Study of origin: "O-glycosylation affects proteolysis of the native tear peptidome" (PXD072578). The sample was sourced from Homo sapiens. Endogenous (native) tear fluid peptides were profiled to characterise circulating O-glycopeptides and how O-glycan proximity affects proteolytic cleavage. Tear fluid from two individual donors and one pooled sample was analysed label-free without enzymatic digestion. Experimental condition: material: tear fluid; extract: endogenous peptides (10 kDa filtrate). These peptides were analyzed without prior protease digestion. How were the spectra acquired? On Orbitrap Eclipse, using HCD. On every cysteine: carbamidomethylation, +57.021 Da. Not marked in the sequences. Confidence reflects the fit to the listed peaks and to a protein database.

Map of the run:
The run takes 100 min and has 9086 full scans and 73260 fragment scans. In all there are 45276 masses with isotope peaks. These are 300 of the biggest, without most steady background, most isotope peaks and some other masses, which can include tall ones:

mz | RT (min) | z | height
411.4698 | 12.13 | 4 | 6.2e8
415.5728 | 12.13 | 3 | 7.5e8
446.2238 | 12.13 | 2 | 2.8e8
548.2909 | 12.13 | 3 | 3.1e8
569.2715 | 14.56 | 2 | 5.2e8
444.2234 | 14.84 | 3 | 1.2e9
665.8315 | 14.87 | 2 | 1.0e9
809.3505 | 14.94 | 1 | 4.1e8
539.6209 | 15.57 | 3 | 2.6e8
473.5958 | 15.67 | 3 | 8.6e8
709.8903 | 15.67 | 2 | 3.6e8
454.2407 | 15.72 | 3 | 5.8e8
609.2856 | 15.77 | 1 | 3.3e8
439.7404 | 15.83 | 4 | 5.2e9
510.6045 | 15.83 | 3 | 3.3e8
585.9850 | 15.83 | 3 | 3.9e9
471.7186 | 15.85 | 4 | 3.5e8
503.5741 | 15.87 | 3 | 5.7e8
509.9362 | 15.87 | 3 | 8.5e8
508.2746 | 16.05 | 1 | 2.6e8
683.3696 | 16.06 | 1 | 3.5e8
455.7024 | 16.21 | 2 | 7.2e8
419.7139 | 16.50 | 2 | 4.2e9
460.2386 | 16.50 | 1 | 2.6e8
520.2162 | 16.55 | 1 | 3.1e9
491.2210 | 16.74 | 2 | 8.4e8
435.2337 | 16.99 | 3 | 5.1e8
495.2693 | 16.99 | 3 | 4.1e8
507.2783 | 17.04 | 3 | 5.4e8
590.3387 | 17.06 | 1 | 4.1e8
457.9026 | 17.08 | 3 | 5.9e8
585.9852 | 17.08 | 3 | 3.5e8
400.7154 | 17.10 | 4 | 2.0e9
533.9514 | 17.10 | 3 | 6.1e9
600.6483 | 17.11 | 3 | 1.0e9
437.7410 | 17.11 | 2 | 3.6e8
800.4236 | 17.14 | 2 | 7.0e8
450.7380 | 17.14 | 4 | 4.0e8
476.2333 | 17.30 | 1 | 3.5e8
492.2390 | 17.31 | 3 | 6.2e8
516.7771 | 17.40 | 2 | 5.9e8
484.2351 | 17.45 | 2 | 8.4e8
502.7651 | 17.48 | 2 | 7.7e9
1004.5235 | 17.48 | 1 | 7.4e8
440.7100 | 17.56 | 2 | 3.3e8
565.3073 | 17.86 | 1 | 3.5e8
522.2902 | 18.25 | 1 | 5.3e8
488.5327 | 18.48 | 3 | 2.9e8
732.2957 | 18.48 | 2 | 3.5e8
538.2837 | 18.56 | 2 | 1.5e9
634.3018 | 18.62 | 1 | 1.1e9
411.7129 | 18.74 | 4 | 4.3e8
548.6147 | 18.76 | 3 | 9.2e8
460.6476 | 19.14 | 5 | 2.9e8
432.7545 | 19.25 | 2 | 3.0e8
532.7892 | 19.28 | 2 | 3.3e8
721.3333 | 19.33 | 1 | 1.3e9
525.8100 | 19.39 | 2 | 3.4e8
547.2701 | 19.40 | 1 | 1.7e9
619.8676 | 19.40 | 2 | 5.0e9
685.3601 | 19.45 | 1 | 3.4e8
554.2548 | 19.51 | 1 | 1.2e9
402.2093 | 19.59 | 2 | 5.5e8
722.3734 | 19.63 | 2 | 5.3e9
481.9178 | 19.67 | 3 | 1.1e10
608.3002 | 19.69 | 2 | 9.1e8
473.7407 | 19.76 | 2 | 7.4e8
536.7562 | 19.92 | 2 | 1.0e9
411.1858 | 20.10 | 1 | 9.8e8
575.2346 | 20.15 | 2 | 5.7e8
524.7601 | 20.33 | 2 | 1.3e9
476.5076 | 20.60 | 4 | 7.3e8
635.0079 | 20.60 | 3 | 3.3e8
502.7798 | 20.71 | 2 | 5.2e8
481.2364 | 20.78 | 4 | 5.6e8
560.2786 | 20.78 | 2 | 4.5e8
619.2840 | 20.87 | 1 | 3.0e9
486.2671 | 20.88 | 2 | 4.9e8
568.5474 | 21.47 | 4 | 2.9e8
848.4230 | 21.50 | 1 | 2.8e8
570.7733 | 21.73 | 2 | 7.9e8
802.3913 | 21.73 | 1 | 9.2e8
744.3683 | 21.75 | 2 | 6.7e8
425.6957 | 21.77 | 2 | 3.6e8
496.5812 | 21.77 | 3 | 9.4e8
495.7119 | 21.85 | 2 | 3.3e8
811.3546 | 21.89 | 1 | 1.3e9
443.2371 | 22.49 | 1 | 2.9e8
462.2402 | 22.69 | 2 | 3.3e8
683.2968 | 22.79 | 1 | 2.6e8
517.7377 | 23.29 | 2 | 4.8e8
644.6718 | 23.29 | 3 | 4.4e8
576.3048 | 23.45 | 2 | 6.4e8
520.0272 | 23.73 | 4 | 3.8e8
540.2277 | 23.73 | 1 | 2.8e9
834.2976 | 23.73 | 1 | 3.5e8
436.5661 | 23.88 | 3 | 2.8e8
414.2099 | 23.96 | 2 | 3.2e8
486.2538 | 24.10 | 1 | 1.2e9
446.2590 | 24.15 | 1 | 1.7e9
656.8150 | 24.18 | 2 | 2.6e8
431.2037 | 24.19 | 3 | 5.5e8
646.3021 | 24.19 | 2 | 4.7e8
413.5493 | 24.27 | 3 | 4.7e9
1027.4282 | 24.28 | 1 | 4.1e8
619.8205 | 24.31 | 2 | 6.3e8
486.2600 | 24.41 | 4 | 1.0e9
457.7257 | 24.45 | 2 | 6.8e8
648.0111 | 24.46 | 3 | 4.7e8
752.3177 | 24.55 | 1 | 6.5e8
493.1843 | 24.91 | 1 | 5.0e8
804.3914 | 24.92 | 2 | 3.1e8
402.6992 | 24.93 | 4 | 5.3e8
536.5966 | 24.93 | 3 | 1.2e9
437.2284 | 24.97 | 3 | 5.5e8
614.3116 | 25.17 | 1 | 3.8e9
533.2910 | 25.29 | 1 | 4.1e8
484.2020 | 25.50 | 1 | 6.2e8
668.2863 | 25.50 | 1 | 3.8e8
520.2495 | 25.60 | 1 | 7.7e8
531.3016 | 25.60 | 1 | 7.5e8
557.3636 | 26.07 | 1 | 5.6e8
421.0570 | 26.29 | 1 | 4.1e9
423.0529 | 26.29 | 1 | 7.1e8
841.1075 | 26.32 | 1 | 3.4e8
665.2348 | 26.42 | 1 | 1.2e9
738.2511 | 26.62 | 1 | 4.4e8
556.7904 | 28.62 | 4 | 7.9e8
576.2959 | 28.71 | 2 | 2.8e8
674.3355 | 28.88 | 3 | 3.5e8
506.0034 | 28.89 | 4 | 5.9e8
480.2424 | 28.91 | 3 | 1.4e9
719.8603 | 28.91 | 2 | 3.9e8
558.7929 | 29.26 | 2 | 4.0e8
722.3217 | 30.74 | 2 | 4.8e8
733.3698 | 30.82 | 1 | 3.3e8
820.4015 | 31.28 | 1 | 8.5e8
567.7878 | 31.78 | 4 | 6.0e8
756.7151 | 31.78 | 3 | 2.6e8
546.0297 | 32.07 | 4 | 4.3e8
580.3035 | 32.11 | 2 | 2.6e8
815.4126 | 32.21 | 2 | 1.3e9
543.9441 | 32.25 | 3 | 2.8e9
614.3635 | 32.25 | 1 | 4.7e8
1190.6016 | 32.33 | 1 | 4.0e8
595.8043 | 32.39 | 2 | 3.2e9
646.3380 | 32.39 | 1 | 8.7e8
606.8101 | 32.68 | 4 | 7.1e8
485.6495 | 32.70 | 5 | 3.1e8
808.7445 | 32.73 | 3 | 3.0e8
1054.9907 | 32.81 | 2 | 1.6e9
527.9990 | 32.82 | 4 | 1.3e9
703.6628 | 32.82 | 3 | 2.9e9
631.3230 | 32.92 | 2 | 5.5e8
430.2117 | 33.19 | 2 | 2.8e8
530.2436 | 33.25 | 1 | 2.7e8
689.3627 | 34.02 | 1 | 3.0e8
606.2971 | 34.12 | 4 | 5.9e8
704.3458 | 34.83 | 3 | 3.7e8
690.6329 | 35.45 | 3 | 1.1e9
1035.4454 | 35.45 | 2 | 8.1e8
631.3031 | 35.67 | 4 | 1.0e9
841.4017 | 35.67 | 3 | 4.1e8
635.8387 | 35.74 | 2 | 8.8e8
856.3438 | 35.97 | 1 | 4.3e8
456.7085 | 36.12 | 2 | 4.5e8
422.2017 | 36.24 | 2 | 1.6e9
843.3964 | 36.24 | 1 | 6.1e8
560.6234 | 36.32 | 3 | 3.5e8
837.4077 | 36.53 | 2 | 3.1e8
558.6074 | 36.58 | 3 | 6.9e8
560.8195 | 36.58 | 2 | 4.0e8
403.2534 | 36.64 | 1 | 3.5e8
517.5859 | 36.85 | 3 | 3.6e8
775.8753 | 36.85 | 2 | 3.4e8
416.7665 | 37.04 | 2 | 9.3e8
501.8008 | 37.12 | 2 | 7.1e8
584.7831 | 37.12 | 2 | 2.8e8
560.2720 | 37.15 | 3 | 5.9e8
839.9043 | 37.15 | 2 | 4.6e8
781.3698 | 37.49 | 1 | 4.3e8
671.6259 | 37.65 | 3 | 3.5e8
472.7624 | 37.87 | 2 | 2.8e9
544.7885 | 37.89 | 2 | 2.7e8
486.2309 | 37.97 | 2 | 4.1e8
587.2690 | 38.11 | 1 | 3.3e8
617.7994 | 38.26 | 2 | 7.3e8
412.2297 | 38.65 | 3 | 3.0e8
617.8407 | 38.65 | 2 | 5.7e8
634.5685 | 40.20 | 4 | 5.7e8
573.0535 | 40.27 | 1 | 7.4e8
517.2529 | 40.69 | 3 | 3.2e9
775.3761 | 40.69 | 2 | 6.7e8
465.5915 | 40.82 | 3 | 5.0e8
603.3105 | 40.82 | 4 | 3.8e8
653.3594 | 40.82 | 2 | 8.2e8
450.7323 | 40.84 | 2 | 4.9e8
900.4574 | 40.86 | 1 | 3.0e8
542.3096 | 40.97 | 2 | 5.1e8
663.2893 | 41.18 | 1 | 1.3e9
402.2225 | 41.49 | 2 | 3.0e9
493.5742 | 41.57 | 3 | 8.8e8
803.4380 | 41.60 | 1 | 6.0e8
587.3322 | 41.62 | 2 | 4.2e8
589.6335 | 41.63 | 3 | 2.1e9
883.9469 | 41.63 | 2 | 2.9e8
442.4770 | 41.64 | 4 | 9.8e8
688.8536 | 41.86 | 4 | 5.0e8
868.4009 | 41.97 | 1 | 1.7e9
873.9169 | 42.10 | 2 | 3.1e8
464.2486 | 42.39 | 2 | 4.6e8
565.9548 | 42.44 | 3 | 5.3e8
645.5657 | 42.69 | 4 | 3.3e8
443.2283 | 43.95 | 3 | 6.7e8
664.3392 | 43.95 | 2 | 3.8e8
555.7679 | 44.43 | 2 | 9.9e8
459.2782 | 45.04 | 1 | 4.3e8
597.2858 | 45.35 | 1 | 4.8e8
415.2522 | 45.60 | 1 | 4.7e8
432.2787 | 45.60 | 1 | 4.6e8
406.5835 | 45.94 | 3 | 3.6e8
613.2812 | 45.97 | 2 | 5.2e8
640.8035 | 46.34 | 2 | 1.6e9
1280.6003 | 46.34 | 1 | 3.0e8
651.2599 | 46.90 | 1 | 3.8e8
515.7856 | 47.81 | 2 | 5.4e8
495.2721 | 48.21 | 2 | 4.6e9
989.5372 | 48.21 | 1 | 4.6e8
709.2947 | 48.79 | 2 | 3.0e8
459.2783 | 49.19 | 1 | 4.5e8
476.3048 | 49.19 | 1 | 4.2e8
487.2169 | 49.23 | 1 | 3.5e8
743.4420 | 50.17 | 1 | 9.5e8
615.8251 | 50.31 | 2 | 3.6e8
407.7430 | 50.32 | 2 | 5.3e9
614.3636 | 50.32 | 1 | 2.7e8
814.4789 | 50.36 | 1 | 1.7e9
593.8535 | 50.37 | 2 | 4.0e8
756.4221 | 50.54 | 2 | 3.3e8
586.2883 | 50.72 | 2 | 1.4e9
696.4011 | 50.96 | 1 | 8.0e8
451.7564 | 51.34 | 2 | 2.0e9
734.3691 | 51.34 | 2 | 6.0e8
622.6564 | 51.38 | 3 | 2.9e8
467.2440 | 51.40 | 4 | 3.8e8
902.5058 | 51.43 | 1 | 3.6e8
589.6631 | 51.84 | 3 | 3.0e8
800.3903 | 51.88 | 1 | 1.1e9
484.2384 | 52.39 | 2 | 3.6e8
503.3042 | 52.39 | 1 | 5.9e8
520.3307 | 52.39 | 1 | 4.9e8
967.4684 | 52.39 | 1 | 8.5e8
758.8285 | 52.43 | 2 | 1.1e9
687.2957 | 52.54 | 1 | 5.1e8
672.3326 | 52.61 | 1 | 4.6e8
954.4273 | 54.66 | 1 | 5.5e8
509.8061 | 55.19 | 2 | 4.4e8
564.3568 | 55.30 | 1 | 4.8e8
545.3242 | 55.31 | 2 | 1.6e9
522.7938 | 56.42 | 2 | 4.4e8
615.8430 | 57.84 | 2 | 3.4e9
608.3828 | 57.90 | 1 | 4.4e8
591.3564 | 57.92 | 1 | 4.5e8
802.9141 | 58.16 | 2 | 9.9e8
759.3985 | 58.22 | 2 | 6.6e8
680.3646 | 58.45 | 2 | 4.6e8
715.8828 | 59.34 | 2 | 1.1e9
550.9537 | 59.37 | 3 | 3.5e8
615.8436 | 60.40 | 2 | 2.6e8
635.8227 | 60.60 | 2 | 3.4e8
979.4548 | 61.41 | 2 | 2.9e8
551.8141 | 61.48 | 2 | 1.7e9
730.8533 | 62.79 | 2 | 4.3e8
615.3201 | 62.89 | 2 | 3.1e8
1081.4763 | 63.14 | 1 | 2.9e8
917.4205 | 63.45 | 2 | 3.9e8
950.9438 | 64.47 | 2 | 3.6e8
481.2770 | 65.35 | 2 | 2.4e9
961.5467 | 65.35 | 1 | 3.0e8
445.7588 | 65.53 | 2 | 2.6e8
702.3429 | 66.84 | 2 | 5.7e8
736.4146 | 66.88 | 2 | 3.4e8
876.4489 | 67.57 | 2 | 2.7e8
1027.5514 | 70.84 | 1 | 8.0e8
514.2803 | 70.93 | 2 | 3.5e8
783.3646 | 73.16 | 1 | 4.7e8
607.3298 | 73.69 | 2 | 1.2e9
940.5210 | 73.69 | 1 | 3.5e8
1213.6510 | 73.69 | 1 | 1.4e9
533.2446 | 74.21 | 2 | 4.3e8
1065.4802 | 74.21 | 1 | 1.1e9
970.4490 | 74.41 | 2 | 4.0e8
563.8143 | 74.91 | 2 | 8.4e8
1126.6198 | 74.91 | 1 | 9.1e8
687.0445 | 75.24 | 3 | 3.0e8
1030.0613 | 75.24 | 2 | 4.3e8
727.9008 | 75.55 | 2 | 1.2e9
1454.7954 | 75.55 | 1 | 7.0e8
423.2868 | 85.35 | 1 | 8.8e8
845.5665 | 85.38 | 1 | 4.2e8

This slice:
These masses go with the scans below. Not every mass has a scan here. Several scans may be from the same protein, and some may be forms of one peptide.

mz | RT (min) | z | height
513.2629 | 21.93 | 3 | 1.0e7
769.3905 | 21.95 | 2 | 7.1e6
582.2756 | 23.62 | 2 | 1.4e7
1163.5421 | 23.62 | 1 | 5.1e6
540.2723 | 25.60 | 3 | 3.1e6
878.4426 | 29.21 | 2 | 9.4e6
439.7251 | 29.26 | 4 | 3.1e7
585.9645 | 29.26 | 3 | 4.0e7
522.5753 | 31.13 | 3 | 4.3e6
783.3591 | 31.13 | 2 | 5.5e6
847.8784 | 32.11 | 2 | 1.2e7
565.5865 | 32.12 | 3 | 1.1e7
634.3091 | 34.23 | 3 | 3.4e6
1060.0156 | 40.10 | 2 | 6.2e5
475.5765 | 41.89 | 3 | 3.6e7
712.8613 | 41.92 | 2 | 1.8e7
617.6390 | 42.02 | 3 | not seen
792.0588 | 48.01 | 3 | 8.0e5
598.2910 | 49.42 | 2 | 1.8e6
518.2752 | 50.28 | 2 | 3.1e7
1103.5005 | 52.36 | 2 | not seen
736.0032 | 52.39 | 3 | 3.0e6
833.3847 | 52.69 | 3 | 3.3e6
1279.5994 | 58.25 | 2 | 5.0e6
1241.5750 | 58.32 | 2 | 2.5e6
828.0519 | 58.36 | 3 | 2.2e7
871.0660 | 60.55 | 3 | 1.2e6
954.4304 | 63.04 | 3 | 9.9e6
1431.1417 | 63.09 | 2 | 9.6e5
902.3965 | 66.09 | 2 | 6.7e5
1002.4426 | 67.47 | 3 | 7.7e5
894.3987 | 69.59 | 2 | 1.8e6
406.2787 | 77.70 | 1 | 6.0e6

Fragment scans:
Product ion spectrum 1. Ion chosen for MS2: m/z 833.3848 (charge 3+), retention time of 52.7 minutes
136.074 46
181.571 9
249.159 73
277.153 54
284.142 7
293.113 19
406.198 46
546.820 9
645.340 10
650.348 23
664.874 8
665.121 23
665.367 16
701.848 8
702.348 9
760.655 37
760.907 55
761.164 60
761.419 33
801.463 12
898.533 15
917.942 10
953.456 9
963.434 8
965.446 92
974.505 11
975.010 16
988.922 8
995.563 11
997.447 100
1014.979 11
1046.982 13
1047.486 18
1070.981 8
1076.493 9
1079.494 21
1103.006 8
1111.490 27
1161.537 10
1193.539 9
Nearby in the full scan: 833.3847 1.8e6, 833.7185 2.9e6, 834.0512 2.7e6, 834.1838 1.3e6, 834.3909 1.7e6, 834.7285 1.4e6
Explained peaks:
963.434	y8
997.447	y16^2
1046.982	y17^2 +V
1111.490	y18^2 +E
277.153	b2 +IY
406.198	b3 +E
1076.493	b17^2
965.446	y16-CH4SO^2
988.922	y16-NH3^2
1014.979	y17-CH4SO^2
1103.006	y18-NH3^2
249.159	a2
284.142	internal PW
293.113	internal YE
136.074	imm(Y)
1047.486	y17^2 iso1
Peptide candidates:
  IYEVPWEDRM(+15.99)SLVNSRCQEA	90%

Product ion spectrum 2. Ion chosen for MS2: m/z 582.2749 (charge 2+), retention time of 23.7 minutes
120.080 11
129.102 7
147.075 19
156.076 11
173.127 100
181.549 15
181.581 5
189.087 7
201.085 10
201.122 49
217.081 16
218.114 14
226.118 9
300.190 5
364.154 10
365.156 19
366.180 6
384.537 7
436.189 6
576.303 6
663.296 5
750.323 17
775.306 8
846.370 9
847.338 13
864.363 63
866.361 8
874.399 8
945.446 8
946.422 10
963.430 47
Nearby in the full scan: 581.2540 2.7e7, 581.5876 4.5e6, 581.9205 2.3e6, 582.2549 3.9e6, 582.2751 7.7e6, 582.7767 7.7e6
Explained peaks:
663.296	y5
750.323	y6 +S
864.363	y7 +N
963.430	y8 +V
201.122	b2 +SL
300.190	b3 +V
945.446	b8
201.085	y2-H2O
847.338	y7-NH3
946.422	y8-NH3
173.127	a2
Peptide candidates:
  SLVNSRCQEA	99%

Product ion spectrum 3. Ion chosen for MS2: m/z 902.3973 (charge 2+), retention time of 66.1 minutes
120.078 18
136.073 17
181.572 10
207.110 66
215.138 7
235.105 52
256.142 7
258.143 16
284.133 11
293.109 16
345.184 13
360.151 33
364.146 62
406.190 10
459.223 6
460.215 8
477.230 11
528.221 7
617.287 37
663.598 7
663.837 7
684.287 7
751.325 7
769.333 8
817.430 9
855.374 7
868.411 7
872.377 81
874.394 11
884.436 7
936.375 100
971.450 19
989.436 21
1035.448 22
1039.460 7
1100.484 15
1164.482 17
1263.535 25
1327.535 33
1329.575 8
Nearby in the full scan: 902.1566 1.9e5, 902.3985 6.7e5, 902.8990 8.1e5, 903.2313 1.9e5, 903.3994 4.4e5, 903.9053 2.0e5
Explained peaks:
936.375	y7
1035.448	y8 +V
1164.482	y9 +E
1327.535	y10 +Y
235.105	b2 +SF
364.146	b3 +E
477.230	b4 +I
769.333	b6 +YE
868.411	b7 +V
345.184	y3-CH4SO
872.377	y7-CH4SO
971.450	y8-CH4SO
1100.484	y9-CH4SO
459.223	b4-H2O
751.325	b6-H2O
207.110	a2
293.109	internal YE
120.078	imm(F)
136.073	imm(Y)
Peptide candidates:
  SFEIYEVPWEDRM(+15.99)S	90%

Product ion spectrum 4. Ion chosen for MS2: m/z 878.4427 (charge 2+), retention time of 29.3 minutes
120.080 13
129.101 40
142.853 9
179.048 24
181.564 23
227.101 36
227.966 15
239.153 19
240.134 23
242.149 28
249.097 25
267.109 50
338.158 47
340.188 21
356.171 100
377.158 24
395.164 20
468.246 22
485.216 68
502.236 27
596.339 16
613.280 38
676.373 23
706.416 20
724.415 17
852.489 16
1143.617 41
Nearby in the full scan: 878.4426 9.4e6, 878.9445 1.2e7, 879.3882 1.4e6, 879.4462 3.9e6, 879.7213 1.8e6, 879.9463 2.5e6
Explained peaks:
179.048	y1 +C
676.373	y5
1143.617	y9
356.171	b3 +AFH
485.216	b4 +E
613.280	b5 +Q
338.158	b3-H2O
227.101	internal PE
242.149	internal LQ
249.097	internal HE-H2O
267.109	internal HE
340.188	internal PEL
377.158	internal HEQ-H2O
395.164	internal HEQ
468.246	internal QPEL
596.339	internal PELQK
120.080	imm(F)
Peptide candidates:
  AFHEQPELQKKQLC	90%

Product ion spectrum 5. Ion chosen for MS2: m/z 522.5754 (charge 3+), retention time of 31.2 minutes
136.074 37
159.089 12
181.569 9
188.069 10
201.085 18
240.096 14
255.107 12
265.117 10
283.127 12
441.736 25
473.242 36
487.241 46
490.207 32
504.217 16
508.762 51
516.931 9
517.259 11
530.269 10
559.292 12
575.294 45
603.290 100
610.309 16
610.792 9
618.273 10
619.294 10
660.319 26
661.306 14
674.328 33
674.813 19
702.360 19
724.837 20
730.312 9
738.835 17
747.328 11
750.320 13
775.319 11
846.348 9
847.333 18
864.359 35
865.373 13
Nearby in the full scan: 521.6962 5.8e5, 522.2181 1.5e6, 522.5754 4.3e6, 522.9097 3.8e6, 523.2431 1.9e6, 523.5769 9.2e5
Compared with scan 2, the neutral mass is about 402.17 Da heavier. Recurring here: scan 2's y6 and y7. Moved by the same mass: scan 2's b2 to 603.290 (b5 here), b3 to 702.360 (b6 here).
Explained peaks:
750.320	y6
864.359	y7 +N
490.207	b4
603.290	b5 +L
702.360	b6 +V
530.269	b9^2 +NSR
738.835	b12^2 +CQE
201.085	y2-H2O
846.348	y7-H2O
847.333	y7-NH3
255.107	b2-NH3
575.294	a5
Peptide candidates:
  DRMSLVNSRCQEA	99%

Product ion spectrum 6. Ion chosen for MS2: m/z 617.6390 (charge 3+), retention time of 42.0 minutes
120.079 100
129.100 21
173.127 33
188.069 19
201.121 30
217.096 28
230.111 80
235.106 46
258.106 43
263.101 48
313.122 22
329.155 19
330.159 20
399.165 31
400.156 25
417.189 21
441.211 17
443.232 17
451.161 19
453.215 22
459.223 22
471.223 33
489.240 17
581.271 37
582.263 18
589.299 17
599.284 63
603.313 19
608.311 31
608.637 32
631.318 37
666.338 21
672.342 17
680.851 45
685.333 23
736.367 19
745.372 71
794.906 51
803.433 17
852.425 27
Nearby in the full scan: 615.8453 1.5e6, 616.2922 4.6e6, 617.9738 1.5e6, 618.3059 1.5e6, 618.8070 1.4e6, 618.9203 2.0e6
Explained peaks:
230.111	y2 +PN
631.318	y11^2
680.851	y12^2 +V
745.372	y13^2 +E
794.906	y14^2 +V
852.425	y15^2 +D
263.101	b2 +FD
672.342	y12-NH3^2
736.367	y13-H2O^2
235.106	a2
120.079	imm(F)
Peptide candidates:
  FDVEVGRTICTKSQPN	90%

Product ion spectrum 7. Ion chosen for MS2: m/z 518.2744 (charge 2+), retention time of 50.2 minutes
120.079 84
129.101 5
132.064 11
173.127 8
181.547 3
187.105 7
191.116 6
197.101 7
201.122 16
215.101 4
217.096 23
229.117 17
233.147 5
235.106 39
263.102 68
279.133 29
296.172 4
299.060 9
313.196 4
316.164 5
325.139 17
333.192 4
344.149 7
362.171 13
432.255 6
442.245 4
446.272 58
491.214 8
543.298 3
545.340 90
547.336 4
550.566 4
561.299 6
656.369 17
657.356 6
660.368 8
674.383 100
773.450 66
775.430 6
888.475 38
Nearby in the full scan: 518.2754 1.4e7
Explained peaks:
233.147	y2 +TI
446.272	y4 +GR
545.340	y5 +V
674.383	y6 +E
773.450	y7 +V
888.475	y8 +D
263.102	b2 +FD
362.171	b3 +V
491.214	b4 +E
656.369	y6-H2O
657.356	y6-NH3
235.106	a2
201.122	internal VE-CO
215.101	internal DV
229.117	internal VE
313.196	internal VGR
120.079	imm(F)
Peptide candidates:
  FDVEVGRTI	99%

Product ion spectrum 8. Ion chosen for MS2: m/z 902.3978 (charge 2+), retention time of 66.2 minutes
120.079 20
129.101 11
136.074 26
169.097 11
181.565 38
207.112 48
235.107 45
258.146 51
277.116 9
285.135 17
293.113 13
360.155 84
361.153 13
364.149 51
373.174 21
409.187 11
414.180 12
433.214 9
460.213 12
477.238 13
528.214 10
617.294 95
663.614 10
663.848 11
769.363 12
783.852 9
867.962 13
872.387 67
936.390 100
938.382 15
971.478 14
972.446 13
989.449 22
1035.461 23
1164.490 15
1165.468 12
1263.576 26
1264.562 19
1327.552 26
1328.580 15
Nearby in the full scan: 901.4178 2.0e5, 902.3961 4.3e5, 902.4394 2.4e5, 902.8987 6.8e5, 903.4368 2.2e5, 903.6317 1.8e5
The same precursor as scan 3 and at about the same time. The peaks in common include that scan's b2, b3, b4, y7, y8, y9 and y10.
Explained peaks:
409.187	y3 +RM(+15.99)S
936.390	y7
1035.461	y8 +V
1164.490	y9 +E
1327.552	y10 +Y
235.107	b2 +SF
364.149	b3 +E
477.238	b4 +I
460.213	y4-CH4SO
872.387	y7-CH4SO
207.112	a2
120.079	imm(F)
136.074	imm(Y)
Peptide candidates:
  SFEIYEVPWEDRM(+15.99)S	99%

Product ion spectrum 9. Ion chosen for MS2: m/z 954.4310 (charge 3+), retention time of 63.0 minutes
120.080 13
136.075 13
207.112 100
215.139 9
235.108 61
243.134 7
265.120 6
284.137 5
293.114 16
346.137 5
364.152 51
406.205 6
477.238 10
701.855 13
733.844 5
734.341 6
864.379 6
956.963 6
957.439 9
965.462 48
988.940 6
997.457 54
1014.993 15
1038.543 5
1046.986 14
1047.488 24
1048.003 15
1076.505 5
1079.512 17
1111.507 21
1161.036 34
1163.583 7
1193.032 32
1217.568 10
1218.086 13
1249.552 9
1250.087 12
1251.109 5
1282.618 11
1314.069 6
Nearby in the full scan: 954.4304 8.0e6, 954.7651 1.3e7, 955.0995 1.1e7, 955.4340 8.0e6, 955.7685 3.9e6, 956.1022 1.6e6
Relative to scan 1, this peptide measures about 363.14 Da heavier. The peaks in common include scan 1's y16^2, y17^2 and y18^2.
Explained peaks:
864.379	y7
1076.505	y9 +LV
733.844	y12^2 +RM(+15.99)S
997.457	y16^2
1046.986	y17^2 +V
1111.507	y18^2 +E
1193.032	y19^2 +Y
1249.552	y20^2 +I
235.108	b2 +SF
364.152	b3 +E
477.238	b4 +I
965.462	b8
988.940	y16-NH3^2
1079.512	y18-CH4SO^2
1161.036	y19-CH4SO^2
346.137	b3-H2O
1047.488	b17-H2O^2
207.112	a2
215.139	internal EI-CO
243.134	internal EI
265.120	internal YE-CO
293.114	internal YE
120.080	imm(F)
136.075	imm(Y)
734.341	y12^2 iso1
Peptide candidates:
  SFEIYEVPWEDRM(+15.99)SLVNSRCQEA	90%

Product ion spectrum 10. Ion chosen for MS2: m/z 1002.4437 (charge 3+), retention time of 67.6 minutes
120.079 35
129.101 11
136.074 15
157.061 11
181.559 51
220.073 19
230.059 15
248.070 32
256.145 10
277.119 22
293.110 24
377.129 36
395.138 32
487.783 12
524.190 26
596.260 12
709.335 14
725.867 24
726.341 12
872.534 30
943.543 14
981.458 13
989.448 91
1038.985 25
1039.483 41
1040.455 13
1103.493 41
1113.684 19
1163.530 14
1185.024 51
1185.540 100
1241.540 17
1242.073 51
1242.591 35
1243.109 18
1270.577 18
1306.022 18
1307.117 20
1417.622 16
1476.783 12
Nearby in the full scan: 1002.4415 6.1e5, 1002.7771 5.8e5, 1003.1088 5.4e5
Explained peaks:
1163.530	y10
989.448	y16^2
1038.985	y17^2 +V
1103.493	y18^2 +E
1185.024	y19^2 +Y
248.070	b2 +CS
395.138	b3 +F
524.190	b4 +E
230.059	b2-H2O
377.129	b3-H2O
1241.540	b20-NH3^2
220.073	a2
277.119	internal FE
293.110	internal YE
120.079	imm(F)
136.074	imm(Y)
1039.483	y17^2 iso1
Peptide candidates:
  CSFEIYEVPWEDRMSLVNSRCQEA	90%

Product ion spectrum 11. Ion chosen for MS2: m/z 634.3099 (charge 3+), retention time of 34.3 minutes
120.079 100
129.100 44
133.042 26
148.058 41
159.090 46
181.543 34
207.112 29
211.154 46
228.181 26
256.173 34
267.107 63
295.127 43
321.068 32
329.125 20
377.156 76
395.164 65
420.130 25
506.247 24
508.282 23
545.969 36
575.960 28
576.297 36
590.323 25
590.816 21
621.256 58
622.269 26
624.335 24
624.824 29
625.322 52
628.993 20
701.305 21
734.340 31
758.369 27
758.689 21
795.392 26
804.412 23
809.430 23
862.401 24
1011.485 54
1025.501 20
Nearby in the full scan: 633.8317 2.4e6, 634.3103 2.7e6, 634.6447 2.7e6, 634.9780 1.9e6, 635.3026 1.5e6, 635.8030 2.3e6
Explained peaks:
148.058	y1 +E
295.127	y2 +F
267.107	b2 +HE
395.164	b3 +Q
621.256	b5 +PE
734.340	b6 +L
862.401	b7 +Q
377.156	b3-H2O
795.392	b13-NH3^2
120.079	imm(F)
133.042	imm(C(cam))
Peptide candidates:
  HEQPELQKKQLCSFE	99%

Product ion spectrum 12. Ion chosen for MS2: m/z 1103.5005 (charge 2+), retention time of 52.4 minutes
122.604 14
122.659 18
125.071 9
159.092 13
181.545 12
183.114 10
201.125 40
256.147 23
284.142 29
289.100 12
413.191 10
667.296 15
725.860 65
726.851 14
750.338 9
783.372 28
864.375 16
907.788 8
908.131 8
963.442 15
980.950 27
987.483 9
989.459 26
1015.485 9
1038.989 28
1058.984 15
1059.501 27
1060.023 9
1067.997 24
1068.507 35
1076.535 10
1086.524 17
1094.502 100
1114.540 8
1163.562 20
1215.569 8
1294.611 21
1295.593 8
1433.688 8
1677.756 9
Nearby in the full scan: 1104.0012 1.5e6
Against scan 2, this peptide measures about 1042.45 Da heavier. Shared peaks include scan 2's y6, y7 and y8.
Explained peaks:
750.338	y6
864.375	y7 +N
963.442	y8 +V
1076.535	y9 +L
1163.562	y10 +S
1294.611	y11 +M
725.860	y12^2 +R
783.372	y13^2 +D
989.459	y16^2 +PWE
1038.989	y17^2 +V
1058.984	b17^2
1059.501	y9-NH3
1433.688	y12-NH3
1677.756	y14-NH3
980.950	y16-NH3^2
201.125	a2
1094.502	precursor-H2O^2
256.147	internal PW-CO
284.142	internal PW
289.100	internal CQ
159.092	imm(W)
Peptide candidates:
  EVPWEDRMSLVNSRCQEA	99%

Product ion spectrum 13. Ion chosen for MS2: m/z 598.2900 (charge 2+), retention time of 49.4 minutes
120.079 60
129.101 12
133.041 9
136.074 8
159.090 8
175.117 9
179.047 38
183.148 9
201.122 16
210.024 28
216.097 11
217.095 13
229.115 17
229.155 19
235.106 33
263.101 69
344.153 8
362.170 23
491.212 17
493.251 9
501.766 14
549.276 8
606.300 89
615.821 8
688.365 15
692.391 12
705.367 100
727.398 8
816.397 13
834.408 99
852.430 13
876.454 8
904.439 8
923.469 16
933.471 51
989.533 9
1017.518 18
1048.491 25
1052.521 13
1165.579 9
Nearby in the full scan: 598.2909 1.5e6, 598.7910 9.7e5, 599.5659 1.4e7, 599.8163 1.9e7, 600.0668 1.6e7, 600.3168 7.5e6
Compared with scan 7, this peptide measures about 160.03 Da heavier. Recurring here: that scan's b2, b3 and b4. Shifted by that mass: scan 7's y4 to 606.300 (y5 here), y5 to 705.367 (y6 here), y6 to 834.408 (y7 here), y7 to 933.471 (y8 here), y8 to 1048.491 (y9 here).
Explained peaks:
179.047	y1 +C
549.276	y4 +RTI
606.300	y5 +G
705.367	y6 +V
834.408	y7 +E
933.471	y8 +V
1048.491	y9 +D
263.101	b2 +FD
362.170	b3 +V
491.212	b4 +E
904.439	b8
1017.518	b9 +I
816.397	y7-H2O
344.153	b3-H2O
235.106	a2
876.454	a8
989.533	a9
201.122	internal VE-CO
229.115	internal VE
120.079	imm(F)
133.041	imm(C(cam))
Peptide candidates:
  FDVEVGRTIC	99%

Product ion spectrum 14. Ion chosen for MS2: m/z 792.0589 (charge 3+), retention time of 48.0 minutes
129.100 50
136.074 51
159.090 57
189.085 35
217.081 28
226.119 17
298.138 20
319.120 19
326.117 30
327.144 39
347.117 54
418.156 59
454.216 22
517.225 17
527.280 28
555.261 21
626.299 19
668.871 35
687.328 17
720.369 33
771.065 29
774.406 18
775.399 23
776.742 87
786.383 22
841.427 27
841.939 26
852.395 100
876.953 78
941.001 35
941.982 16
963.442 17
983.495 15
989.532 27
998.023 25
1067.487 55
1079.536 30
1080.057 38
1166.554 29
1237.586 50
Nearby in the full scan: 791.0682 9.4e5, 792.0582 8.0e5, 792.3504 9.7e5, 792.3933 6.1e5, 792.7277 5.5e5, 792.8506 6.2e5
Explained peaks:
668.871	y10^2
841.427	y13^2 +TED
876.953	y14^2 +A
941.001	y15^2 +K
998.023	y16^2 +N
1079.536	y17^2 +Y
217.081	b2 +SE
189.085	a2
786.383	precursor-NH3^3
136.074	imm(Y)
Peptide candidates:
  SEYNKATEDEYYRRPLQVL	90%
Probable co-eluting peptide: WCAVSQPEATKCF (2+, m/z 792.35): y2 326.117, b2 347.117, b3 418.156, b4 517.225, y4 555.261, y5 626.299, y7 852.395, y9 1067.487, y10 1166.554, y11 1237.586

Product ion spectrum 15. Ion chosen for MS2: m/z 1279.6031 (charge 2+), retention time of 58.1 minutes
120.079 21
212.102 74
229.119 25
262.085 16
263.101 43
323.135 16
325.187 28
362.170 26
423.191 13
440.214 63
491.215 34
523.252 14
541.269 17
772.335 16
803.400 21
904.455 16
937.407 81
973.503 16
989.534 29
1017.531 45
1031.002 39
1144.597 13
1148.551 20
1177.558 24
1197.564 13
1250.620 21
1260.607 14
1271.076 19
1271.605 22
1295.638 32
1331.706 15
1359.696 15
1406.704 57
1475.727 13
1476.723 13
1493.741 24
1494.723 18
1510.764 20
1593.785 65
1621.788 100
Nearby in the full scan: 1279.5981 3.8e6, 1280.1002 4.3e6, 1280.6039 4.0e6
Relative to scan 6, the neutral mass is about 707.30 Da heavier. The peaks in common include that scan's b2. Moved by the same mass, divided by the ion's charge: that scan's y2 to 937.407 (y8 here), y14^2 to 1148.551 (y20^2 here).
Explained peaks:
937.407	y8
1148.551	y20^2
263.101	b2 +FD
362.170	b3 +V
491.215	b4 +E
803.400	b7 +VGR
904.455	b8 +T
1017.531	b9 +I
1177.558	b10 +C
1406.704	b12 +TK
1493.741	b13 +S
1621.788	b14 +Q
973.503	b17^2 +PNL
1031.002	b18^2 +D
1197.564	y21-NH3^2
1260.607	b11-H2O
1475.727	b13-H2O
1476.723	b13-NH3
989.534	a9
1271.076	precursor-NH3^2
212.102	internal PN
229.119	internal VE
262.085	internal CT
325.187	internal PNL
440.214	internal PNLD
120.079	imm(F)
Peptide candidates:
  FDVEVGRTICTKSQPNLDTCAF	99%

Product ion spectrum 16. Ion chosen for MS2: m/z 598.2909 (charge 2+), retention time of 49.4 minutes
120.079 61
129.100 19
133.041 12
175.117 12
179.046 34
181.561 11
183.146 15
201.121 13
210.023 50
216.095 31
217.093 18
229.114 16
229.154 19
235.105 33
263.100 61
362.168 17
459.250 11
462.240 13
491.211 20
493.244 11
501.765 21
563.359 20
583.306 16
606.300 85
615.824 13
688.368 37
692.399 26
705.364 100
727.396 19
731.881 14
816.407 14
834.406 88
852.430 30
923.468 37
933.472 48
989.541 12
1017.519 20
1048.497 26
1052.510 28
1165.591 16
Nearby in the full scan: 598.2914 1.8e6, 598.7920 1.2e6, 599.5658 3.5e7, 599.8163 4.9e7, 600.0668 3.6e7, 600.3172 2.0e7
Same precursor as scan 13 and at about the same time. Recurring here: that scan's b4, b9, y1, y5, y6, y7, y8 and y9.
Explained peaks:
179.046	y1 +C
606.300	y5
705.364	y6 +V
834.406	y7 +E
933.472	y8 +V
1048.497	y9 +D
263.100	b2 +FD
362.168	b3 +V
491.211	b4 +E
1017.519	b9
235.105	a2
201.121	internal VE-CO
229.114	internal VE
120.079	imm(F)
133.041	imm(C(cam))
Peptide candidates:
  FDVEVGRTIC	99%

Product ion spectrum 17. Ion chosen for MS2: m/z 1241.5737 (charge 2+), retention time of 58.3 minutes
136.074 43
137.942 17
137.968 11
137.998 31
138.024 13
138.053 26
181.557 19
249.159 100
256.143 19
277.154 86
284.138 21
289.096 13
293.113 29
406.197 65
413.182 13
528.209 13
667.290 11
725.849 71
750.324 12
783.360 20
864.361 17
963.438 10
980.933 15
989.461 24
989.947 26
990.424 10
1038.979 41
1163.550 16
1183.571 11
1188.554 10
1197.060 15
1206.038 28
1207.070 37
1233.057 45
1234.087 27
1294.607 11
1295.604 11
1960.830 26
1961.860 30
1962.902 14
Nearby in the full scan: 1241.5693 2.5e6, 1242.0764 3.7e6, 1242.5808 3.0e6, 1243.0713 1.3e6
Compared with scan 1, the neutral mass is about 16.00 Da lighter. The peaks in common include that scan's b2, b3 and y8. Moved by the same mass, divided by the ion's charge: that scan's y16^2 to 989.461, y17^2 to 1038.979.
Explained peaks:
750.324	y6
864.361	y7 +N
963.438	y8 +V
1163.550	y10 +SL
1294.607	y11 +M
725.849	y12^2 +R
783.360	y13^2 +D
989.461	y16^2 +PWE
1038.979	y17^2 +V
277.154	b2 +IY
406.197	b3 +E
1188.554	b9
1197.060	b19^2
1960.830	y16-NH3
980.933	y16-NH3^2
249.159	a2
1233.057	precursor-NH3^2
256.143	internal PW-CO
284.138	internal PW
289.096	internal CQ
293.113	internal YE
413.182	internal PWE
528.209	internal PWED
136.074	imm(Y)
1295.604	y11 iso1
Peptide candidates:
  IYEVPWEDRMSLVNSRCQEA	99%

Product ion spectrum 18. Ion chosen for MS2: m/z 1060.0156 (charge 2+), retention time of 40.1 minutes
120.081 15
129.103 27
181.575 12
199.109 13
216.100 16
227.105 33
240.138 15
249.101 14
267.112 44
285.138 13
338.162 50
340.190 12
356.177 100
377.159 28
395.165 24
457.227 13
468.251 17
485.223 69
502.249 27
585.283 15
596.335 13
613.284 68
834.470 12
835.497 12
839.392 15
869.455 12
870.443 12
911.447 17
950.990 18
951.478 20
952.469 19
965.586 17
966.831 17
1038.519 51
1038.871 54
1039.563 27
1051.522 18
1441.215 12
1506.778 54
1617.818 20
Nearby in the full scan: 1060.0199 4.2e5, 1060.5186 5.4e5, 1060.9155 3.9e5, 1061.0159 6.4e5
Against scan 11, this peptide measures about 218.11 Da heavier. Shifted by that mass: that scan's b2 to 485.223 (b4 here), b3 to 613.284 (b5 here), b6 to 952.469 (b8 here).
Explained peaks:
911.447	y7
1506.778	y12
950.990	y15^2 +HEQ
356.177	b3 +AFH
485.223	b4 +E
613.284	b5 +Q
952.469	b8 +PEL
869.455	b14^2
1617.818	y13-NH3
457.227	a4
1051.522	precursor-NH3^2
199.109	internal PE-CO
227.105	internal PE
249.101	internal HE-H2O
267.112	internal HE
285.138	internal FH
340.190	internal PEL
468.251	internal QPEL
120.081	imm(F)
Peptide candidates:
  AFHEQPELQKKQLCSFE	90%

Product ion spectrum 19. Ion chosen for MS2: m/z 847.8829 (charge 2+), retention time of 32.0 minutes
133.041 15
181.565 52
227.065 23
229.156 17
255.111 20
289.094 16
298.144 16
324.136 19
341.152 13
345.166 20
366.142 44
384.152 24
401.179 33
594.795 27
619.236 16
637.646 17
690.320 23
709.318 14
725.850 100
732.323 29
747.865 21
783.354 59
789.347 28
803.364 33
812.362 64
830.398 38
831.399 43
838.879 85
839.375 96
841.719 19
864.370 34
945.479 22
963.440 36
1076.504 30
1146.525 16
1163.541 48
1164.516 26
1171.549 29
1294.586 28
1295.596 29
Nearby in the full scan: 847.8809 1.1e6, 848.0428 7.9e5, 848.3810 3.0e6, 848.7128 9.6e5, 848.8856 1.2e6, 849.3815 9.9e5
Relative to scan 5, this peptide measures about 129.05 Da heavier. The peaks in common include scan 5's y7. Shifted by that mass, divided by the ion's charge: that scan's b5 to 732.323 (b6 here), b6 to 831.399 (b7 here), b9^2 to 594.795 (b10^2 here), b12^2 to 803.364 (b13^2 here).
Explained peaks:
864.370	y7
963.440	y8 +V
1076.504	y9 +L
1163.541	y10 +S
1294.586	y11 +M
725.850	y12^2 +R
783.354	y13^2 +D
401.179	b3 +EDR
732.323	b6 +MSL
831.399	b7 +V
594.795	b10^2 +NSR
803.364	b13^2 +CQE
1146.525	y10-NH3
227.065	b2-H2O
384.152	b3-NH3
1171.549	b10-NH3
838.879	precursor-H2O^2
839.375	precursor-NH3^2
1295.596	y11 iso1
Peptide candidates:
  EDRMSLVNSRCQEA	99%

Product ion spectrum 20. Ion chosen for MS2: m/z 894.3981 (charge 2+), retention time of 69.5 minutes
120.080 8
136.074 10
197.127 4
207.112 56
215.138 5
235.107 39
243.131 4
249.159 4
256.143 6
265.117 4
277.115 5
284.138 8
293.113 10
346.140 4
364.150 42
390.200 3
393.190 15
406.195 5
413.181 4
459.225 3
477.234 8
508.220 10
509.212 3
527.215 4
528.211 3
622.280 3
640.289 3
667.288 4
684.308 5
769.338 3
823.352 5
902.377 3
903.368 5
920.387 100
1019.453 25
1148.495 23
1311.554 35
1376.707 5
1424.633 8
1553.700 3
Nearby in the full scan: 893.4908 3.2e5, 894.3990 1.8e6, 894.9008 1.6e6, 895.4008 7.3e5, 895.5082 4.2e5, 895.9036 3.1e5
Compared with scan 3, the neutral mass is about 16.00 Da lighter. The peaks in common include scan 3's b2, b3, b4 and b6. Moved by the same mass: that scan's y7 to 920.387, y8 to 1019.453, y9 to 1148.495, y10 to 1311.554.
Explained peaks:
393.190	y3 +RMS
508.220	y4 +D
823.352	y6 +WE
920.387	y7 +P
1019.453	y8 +V
1148.495	y9 +E
1311.554	y10 +Y
1424.633	y11 +I
1553.700	y12 +E
235.107	b2 +SF
364.150	b3 +E
477.234	b4 +I
640.289	b5 +Y
769.338	b6 +E
902.377	y7-H2O
903.368	y7-NH3
346.140	b3-H2O
459.225	b4-H2O
622.280	b5-H2O
207.112	a2
197.127	internal VP
215.138	internal EI-CO
243.131	internal EI
256.143	internal PW-CO
265.117	internal YE-CO
277.115	internal FE
284.138	internal PW
293.113	internal YE
390.200	internal FEI
406.195	internal EIY
413.181	internal PWE
528.211	internal PWED
684.308	internal PWEDR
120.080	imm(F)
136.074	imm(Y)
Peptide candidates:
  SFEIYEVPWEDRMS	99%

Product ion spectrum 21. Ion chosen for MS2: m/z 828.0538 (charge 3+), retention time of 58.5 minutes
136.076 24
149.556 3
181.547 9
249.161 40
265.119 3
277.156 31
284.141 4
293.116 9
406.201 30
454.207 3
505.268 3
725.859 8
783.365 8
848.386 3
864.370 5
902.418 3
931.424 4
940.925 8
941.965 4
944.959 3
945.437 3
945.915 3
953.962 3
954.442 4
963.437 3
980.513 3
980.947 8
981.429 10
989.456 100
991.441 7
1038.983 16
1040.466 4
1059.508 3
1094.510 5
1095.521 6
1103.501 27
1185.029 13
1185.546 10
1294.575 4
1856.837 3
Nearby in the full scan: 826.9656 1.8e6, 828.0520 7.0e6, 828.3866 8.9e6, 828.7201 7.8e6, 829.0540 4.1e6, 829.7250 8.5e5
The same neutral mass as scan 17, in a different charge state and at about the same time. Shared peaks include that scan's b2, b3, y7, y8, y12^2, y13^2, y16^2 and y17^2.
Explained peaks:
864.370	y7
963.437	y8 +V
1294.575	y11 +MSL
725.859	y12^2 +R
783.365	y13^2 +D
940.925	y15^2 +WE
989.456	y16^2 +P
1038.983	y17^2 +V
1103.501	y18^2 +E
1185.029	y19^2 +Y
277.156	b2 +IY
406.201	b3 +E
505.268	b4 +V
945.437	y8-H2O
1059.508	y9-NH3
980.947	y16-NH3^2
1094.510	y18-H2O^2
249.161	a2
265.119	internal YE-CO
284.141	internal PW
293.116	internal YE
136.076	imm(Y)
Peptide candidates:
  IYEVPWEDRMSLVNSRCQEA	99%

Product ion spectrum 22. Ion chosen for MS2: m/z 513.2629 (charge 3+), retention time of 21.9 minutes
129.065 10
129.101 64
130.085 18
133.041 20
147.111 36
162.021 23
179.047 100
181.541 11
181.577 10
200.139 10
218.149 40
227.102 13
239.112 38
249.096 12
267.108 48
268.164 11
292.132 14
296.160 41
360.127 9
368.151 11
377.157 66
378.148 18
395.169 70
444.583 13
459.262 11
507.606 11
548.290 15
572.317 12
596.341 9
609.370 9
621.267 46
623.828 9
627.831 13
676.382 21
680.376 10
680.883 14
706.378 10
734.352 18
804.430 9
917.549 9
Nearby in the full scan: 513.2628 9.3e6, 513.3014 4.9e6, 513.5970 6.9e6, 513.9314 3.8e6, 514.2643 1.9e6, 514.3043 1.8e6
Compared with scan 4, this peptide measures about 218.10 Da lighter. The peaks in common include that scan's y1 and y5. Shifted by that mass: that scan's b4 to 267.108 (b2 here), b5 to 395.169 (b3 here).
Explained peaks:
179.047	y1 +C
292.132	y2 +L
548.290	y4 +KQ
676.382	y5 +K
804.430	y6 +Q
459.262	y7^2 +L
572.317	y9^2 +PE
267.108	b2 +HE
395.169	b3 +Q
621.267	b5 +PE
734.352	b6 +L
623.828	b10^2
680.376	b11^2 +L
627.831	y10-NH3^2
249.096	b2-H2O
377.157	b3-H2O
239.112	a2
227.102	internal PE
596.341	internal PELQK
680.883	b11^2 iso1
Peptide candidates:
  HEQPELQKKQLC	99%

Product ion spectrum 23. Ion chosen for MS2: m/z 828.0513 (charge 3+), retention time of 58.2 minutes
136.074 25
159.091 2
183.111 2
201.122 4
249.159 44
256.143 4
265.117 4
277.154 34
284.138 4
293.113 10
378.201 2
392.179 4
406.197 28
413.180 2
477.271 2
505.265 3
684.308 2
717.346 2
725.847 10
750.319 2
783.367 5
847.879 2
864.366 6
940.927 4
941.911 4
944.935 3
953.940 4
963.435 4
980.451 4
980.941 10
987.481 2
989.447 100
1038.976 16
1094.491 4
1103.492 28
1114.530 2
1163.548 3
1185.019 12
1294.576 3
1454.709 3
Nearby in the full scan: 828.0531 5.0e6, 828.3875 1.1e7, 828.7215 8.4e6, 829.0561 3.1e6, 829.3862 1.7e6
The same neutral mass as scan 17, at another charge and at about the same time. Recurring here: scan 17's y6, y7, y8, y10, y12^2, y13^2, y16^2 and y17^2.
Explained peaks:
750.319	y6
864.366	y7 +N
963.435	y8 +V
1163.548	y10 +SL
1294.576	y11 +M
725.847	y12^2 +R
783.367	y13^2 +D
847.879	y14^2 +E
940.927	y15^2 +W
989.447	y16^2 +P
1038.976	y17^2 +V
1103.492	y18^2 +E
1185.019	y19^2 +Y
277.154	b2 +IY
406.197	b3 +E
505.265	b4 +V
717.346	y12-NH3^2
980.451	y16-H2O^2
980.941	y16-NH3^2
1094.491	y18-H2O^2
249.159	a2
378.201	a3
477.271	a4
183.111	internal SL-H2O
201.122	internal SL
256.143	internal PW-CO
265.117	internal YE-CO
284.138	internal PW
293.113	internal YE
392.179	internal YEV
413.180	internal PWE
684.308	internal PWEDR
136.074	imm(Y)
159.091	imm(W)
Peptide candidates:
  IYEVPWEDRMSLVNSRCQEA	99%

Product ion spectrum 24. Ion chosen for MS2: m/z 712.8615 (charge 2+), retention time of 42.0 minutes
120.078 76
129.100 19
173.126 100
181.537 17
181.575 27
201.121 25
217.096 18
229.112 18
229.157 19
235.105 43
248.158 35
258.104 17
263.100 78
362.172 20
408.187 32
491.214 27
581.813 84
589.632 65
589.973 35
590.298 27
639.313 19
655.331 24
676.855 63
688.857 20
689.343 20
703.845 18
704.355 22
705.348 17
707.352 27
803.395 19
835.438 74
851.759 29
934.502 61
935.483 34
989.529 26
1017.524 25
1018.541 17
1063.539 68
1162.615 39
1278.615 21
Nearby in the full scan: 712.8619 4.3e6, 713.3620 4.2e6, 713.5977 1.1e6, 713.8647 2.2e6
Against scan 16, the neutral mass is about 229.14 Da heavier. The peaks in common include scan 16's b2, b3, b4 and b9. Moved by the same mass: that scan's y1 to 408.187 (y3 here), y5 to 835.438 (y7 here), y6 to 934.502 (y8 here), y7 to 1063.539 (y9 here), y8 to 1162.615 (y10 here).
Explained peaks:
248.158	y2 +TK
408.187	y3 +C
835.438	y7
934.502	y8 +V
1063.539	y9 +E
1162.615	y10 +V
581.813	y10^2
639.313	y11^2 +D
263.100	b2 +FD
362.172	b3 +V
491.214	b4 +E
803.395	b7 +VGR
1017.524	b9 +TI
1278.615	b11 +CT
129.100	y1-H2O
235.105	a2
989.529	a9
703.845	precursor-H2O^2
704.355	precursor-NH3^2
120.078	imm(F)
Peptide candidates:
  FDVEVGRTICTK	99%

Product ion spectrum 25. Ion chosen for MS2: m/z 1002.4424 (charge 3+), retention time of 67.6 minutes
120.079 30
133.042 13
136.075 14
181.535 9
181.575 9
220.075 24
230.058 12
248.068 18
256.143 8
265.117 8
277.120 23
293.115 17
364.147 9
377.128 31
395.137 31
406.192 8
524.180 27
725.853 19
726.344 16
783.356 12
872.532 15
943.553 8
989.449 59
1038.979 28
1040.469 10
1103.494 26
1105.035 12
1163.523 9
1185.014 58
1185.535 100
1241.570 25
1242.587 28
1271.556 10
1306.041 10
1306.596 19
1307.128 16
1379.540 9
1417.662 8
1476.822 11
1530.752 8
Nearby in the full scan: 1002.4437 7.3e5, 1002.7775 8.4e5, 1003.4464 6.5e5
Same precursor as scan 10 and at about the same time. The peaks in common include scan 10's b2, b3, b4, y16^2, y17^2, y18^2 and y19^2.
Explained peaks:
725.853	y12^2
783.356	y13^2 +D
989.449	y16^2 +PWE
1038.979	y17^2 +V
1103.494	y18^2 +E
1185.014	y19^2 +Y
1241.570	y20^2 +I
248.068	b2 +CS
395.137	b3 +F
524.180	b4 +E
230.058	b2-H2O
377.128	b3-H2O
1163.523	b19-NH3^2
133.042	a1
220.075	a2
364.147	internal SFE
406.192	internal EIY
120.079	imm(F)
136.075	imm(Y)
Peptide candidates:
  CSFEIYEVPWEDRMSLVNSRCQEA	90%

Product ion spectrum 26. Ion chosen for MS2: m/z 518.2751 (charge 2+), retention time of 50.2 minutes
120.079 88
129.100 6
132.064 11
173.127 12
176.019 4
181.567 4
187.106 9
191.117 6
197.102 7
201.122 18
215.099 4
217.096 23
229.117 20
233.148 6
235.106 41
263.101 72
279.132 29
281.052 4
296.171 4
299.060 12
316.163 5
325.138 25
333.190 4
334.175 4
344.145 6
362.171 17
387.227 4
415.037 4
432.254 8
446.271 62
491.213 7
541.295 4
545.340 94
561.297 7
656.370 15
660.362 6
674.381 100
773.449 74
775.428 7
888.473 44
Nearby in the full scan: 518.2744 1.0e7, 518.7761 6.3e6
Same precursor as scan 7 and at about the same time. Recurring here: that scan's b3, b4, y2, y4, y5, y6, y7 and y8.
Explained peaks:
233.148	y2 +TI
446.271	y4 +GR
545.340	y5 +V
674.381	y6 +E
773.449	y7 +V
387.227	y7^2
888.473	y8 +D
263.101	b2 +FD
362.171	b3 +V
491.213	b4 +E
656.370	y6-H2O
235.106	a2
334.175	a3
201.122	internal VE-CO
229.117	internal VE
344.145	internal DVE
120.079	imm(F)
Peptide candidates:
  FDVEVGRTI	99%

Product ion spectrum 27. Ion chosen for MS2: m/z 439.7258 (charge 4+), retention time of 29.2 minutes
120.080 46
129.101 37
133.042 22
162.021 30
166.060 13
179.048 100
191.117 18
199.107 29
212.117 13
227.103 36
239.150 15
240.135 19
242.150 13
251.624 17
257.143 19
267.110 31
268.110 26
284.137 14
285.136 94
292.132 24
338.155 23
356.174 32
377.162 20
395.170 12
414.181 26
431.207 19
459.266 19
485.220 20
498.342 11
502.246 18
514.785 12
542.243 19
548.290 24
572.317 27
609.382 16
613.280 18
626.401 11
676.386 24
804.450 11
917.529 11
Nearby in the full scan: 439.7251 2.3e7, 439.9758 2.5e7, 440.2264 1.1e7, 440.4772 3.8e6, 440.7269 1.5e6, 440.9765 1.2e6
Same neutral mass as scan 4, at another charge and at about the same time. The peaks in common include scan 4's b3, b4, b5, y1 and y5.
Explained peaks:
179.048	y1 +C
292.132	y2 +L
548.290	y4 +KQ
676.386	y5 +K
804.450	y6 +Q
917.529	y7 +L
459.266	y7^2
572.317	y9^2 +PE
356.174	b3 +AFH
485.220	b4 +E
613.280	b5 +Q
514.785	y8-H2O^2
338.155	b3-H2O
191.117	a2
199.107	internal PE-CO
227.103	internal PE
242.150	internal LQ
257.143	internal FH-CO
267.110	internal HE
285.136	internal FH
377.162	internal HEQ-H2O
395.170	internal HEQ
414.181	internal FHE
498.342	internal LQKK
542.243	internal FHEQ
120.080	imm(F)
Peptide candidates:
  AFHEQPELQKKQLC	99%

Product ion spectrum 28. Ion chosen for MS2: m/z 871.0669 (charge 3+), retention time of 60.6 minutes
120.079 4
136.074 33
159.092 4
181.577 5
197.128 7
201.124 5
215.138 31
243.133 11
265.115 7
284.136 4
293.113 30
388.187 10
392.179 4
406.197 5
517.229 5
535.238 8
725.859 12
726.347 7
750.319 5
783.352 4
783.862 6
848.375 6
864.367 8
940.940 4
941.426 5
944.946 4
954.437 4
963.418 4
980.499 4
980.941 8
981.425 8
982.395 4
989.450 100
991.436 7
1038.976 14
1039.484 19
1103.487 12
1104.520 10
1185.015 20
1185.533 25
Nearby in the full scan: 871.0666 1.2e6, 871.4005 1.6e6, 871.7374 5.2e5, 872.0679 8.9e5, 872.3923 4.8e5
Relative to scan 21, the neutral mass is about 129.04 Da heavier. The peaks in common include scan 21's y8, y12^2, y13^2, y15^2, y16^2, y17^2, y18^2 and y19^2. Shifted by that mass: scan 21's b2 to 406.197 (b3 here), b3 to 535.238 (b4 here).
Explained peaks:
750.319	y6
864.367	y7 +N
963.418	y8 +V
725.859	y12^2
783.352	y13^2 +D
940.940	y15^2 +WE
989.450	y16^2 +P
1038.976	y17^2 +V
1103.487	y18^2 +E
1185.015	y19^2 +Y
243.133	b2 +EI
406.197	b3 +Y
535.238	b4 +E
980.941	y16-NH3^2
388.187	b3-H2O
517.229	b4-H2O
215.138	a2
197.128	internal VP
201.124	internal SL
284.136	internal PW
293.113	internal YE
392.179	internal YEV
136.074	imm(Y)
159.092	imm(W)
1039.484	y17^2 iso1
Peptide candidates:
  EIYEVPWEDRMSLVNSRCQEA	99%

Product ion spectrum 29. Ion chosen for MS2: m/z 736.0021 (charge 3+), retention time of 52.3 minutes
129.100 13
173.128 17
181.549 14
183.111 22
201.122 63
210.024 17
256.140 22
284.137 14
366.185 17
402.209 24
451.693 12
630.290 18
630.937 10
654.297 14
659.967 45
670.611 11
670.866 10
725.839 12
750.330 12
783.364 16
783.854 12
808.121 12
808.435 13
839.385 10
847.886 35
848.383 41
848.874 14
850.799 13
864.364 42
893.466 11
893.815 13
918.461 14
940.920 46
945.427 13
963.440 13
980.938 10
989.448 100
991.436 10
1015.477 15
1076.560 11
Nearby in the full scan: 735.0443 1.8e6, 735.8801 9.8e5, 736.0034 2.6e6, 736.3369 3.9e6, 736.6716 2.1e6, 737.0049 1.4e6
The same neutral mass as scan 12, at another charge and at about the same time. The peaks in common include that scan's y6, y7, y8, y13^2 and y16^2.
Explained peaks:
750.330	y6
864.364	y7 +N
963.440	y8 +V
725.839	y12^2
783.364	y13^2 +D
847.886	y14^2 +E
940.920	y15^2 +W
989.448	y16^2 +P
659.967	y16^3
945.427	y8-H2O
839.385	y14-NH3^2
980.938	y16-NH3^2
201.122	a2
848.383	y14^2 iso1
Peptide candidates:
  EVPWEDRMSLVNSRCQEA	90%

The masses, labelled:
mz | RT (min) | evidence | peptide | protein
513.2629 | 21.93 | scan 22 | HEQPELQKKQLC | CST4 (or a close relative)
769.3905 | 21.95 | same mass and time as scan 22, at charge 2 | HEQPELQKKQLC | CST4 (or a close relative)
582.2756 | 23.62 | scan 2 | SLVNSRCQEA | CST4 (or a close relative)
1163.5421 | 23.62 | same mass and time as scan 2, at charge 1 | SLVNSRCQEA | CST4 (or a close relative)
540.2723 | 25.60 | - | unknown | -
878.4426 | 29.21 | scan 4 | AFHEQPELQKKQLC | CST4 (or a close relative)
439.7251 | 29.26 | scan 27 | AFHEQPELQKKQLC | CST4 (or a close relative)
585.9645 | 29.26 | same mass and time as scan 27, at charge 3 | AFHEQPELQKKQLC | CST4 (or a close relative)
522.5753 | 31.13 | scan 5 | DRMSLVNSRCQEA | CST4 (or a close relative)
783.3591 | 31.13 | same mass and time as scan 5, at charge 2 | DRMSLVNSRCQEA | CST4 (or a close relative)
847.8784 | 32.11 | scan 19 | EDRMSLVNSRCQEA | CST4 (or a close relative)
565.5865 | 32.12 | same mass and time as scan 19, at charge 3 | EDRMSLVNSRCQEA | CST4 (or a close relative)
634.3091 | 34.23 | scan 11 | HEQPELQKKQLCSFE | CST4 (or a close relative)
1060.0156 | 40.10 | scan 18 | AFHEQPELQKKQLCSFE | CST4 (or a close relative)
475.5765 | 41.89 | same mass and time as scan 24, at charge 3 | FDVEVGRTICTK | CST4 (or a close relative)
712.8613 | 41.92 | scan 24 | FDVEVGRTICTK | CST4 (or a close relative)
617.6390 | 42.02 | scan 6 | FDVEVGRTICTKSQPN | CST4 (or a close relative)
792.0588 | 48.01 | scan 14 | SEYNKATEDEYYRRPLQVL | CST4
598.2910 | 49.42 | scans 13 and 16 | FDVEVGRTIC | CST4 (or a close relative)
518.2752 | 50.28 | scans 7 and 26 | FDVEVGRTI | CST4 (or a close relative)
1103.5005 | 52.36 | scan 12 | EVPWEDRMSLVNSRCQEA | CST4 (or a close relative)
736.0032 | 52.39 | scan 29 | EVPWEDRMSLVNSRCQEA | CST4 (or a close relative)
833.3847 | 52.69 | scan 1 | IYEVPWEDRM(+15.99)SLVNSRCQEA | CST4 (or a close relative)
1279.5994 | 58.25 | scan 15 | FDVEVGRTICTKSQPNLDTCAF | CST4 (or a close relative)
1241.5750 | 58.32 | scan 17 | IYEVPWEDRMSLVNSRCQEA | CST4 (or a close relative)
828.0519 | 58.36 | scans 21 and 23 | IYEVPWEDRMSLVNSRCQEA | CST4 (or a close relative)
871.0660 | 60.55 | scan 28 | EIYEVPWEDRMSLVNSRCQEA | CST4
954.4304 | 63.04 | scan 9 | SFEIYEVPWEDRM(+15.99)SLVNSRCQEA | CST4
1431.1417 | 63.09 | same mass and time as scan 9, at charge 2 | SFEIYEVPWEDRM(+15.99)SLVNSRCQEA | CST4
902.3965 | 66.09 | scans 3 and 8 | SFEIYEVPWEDRM(+15.99)S | CST4
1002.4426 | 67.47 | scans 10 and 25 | CSFEIYEVPWEDRMSLVNSRCQEA | CST4
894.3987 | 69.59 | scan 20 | SFEIYEVPWEDRMS | CST4
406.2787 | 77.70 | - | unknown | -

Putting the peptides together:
- Scans 1, 2, 3, 4, 5, 6, 7, 8, 9, 10, 11, 12, 13, 14, 15, 16, 17, 18, 19, 20, 21, 22, 23, 24, 25, 26, 27, 28 and 29: 19 peptides of Cystatin-S (CST4, P01036). These scans cover residues 53-71 and 85-141 of its 141 residues. 14 of the peptides could also come from a close relative.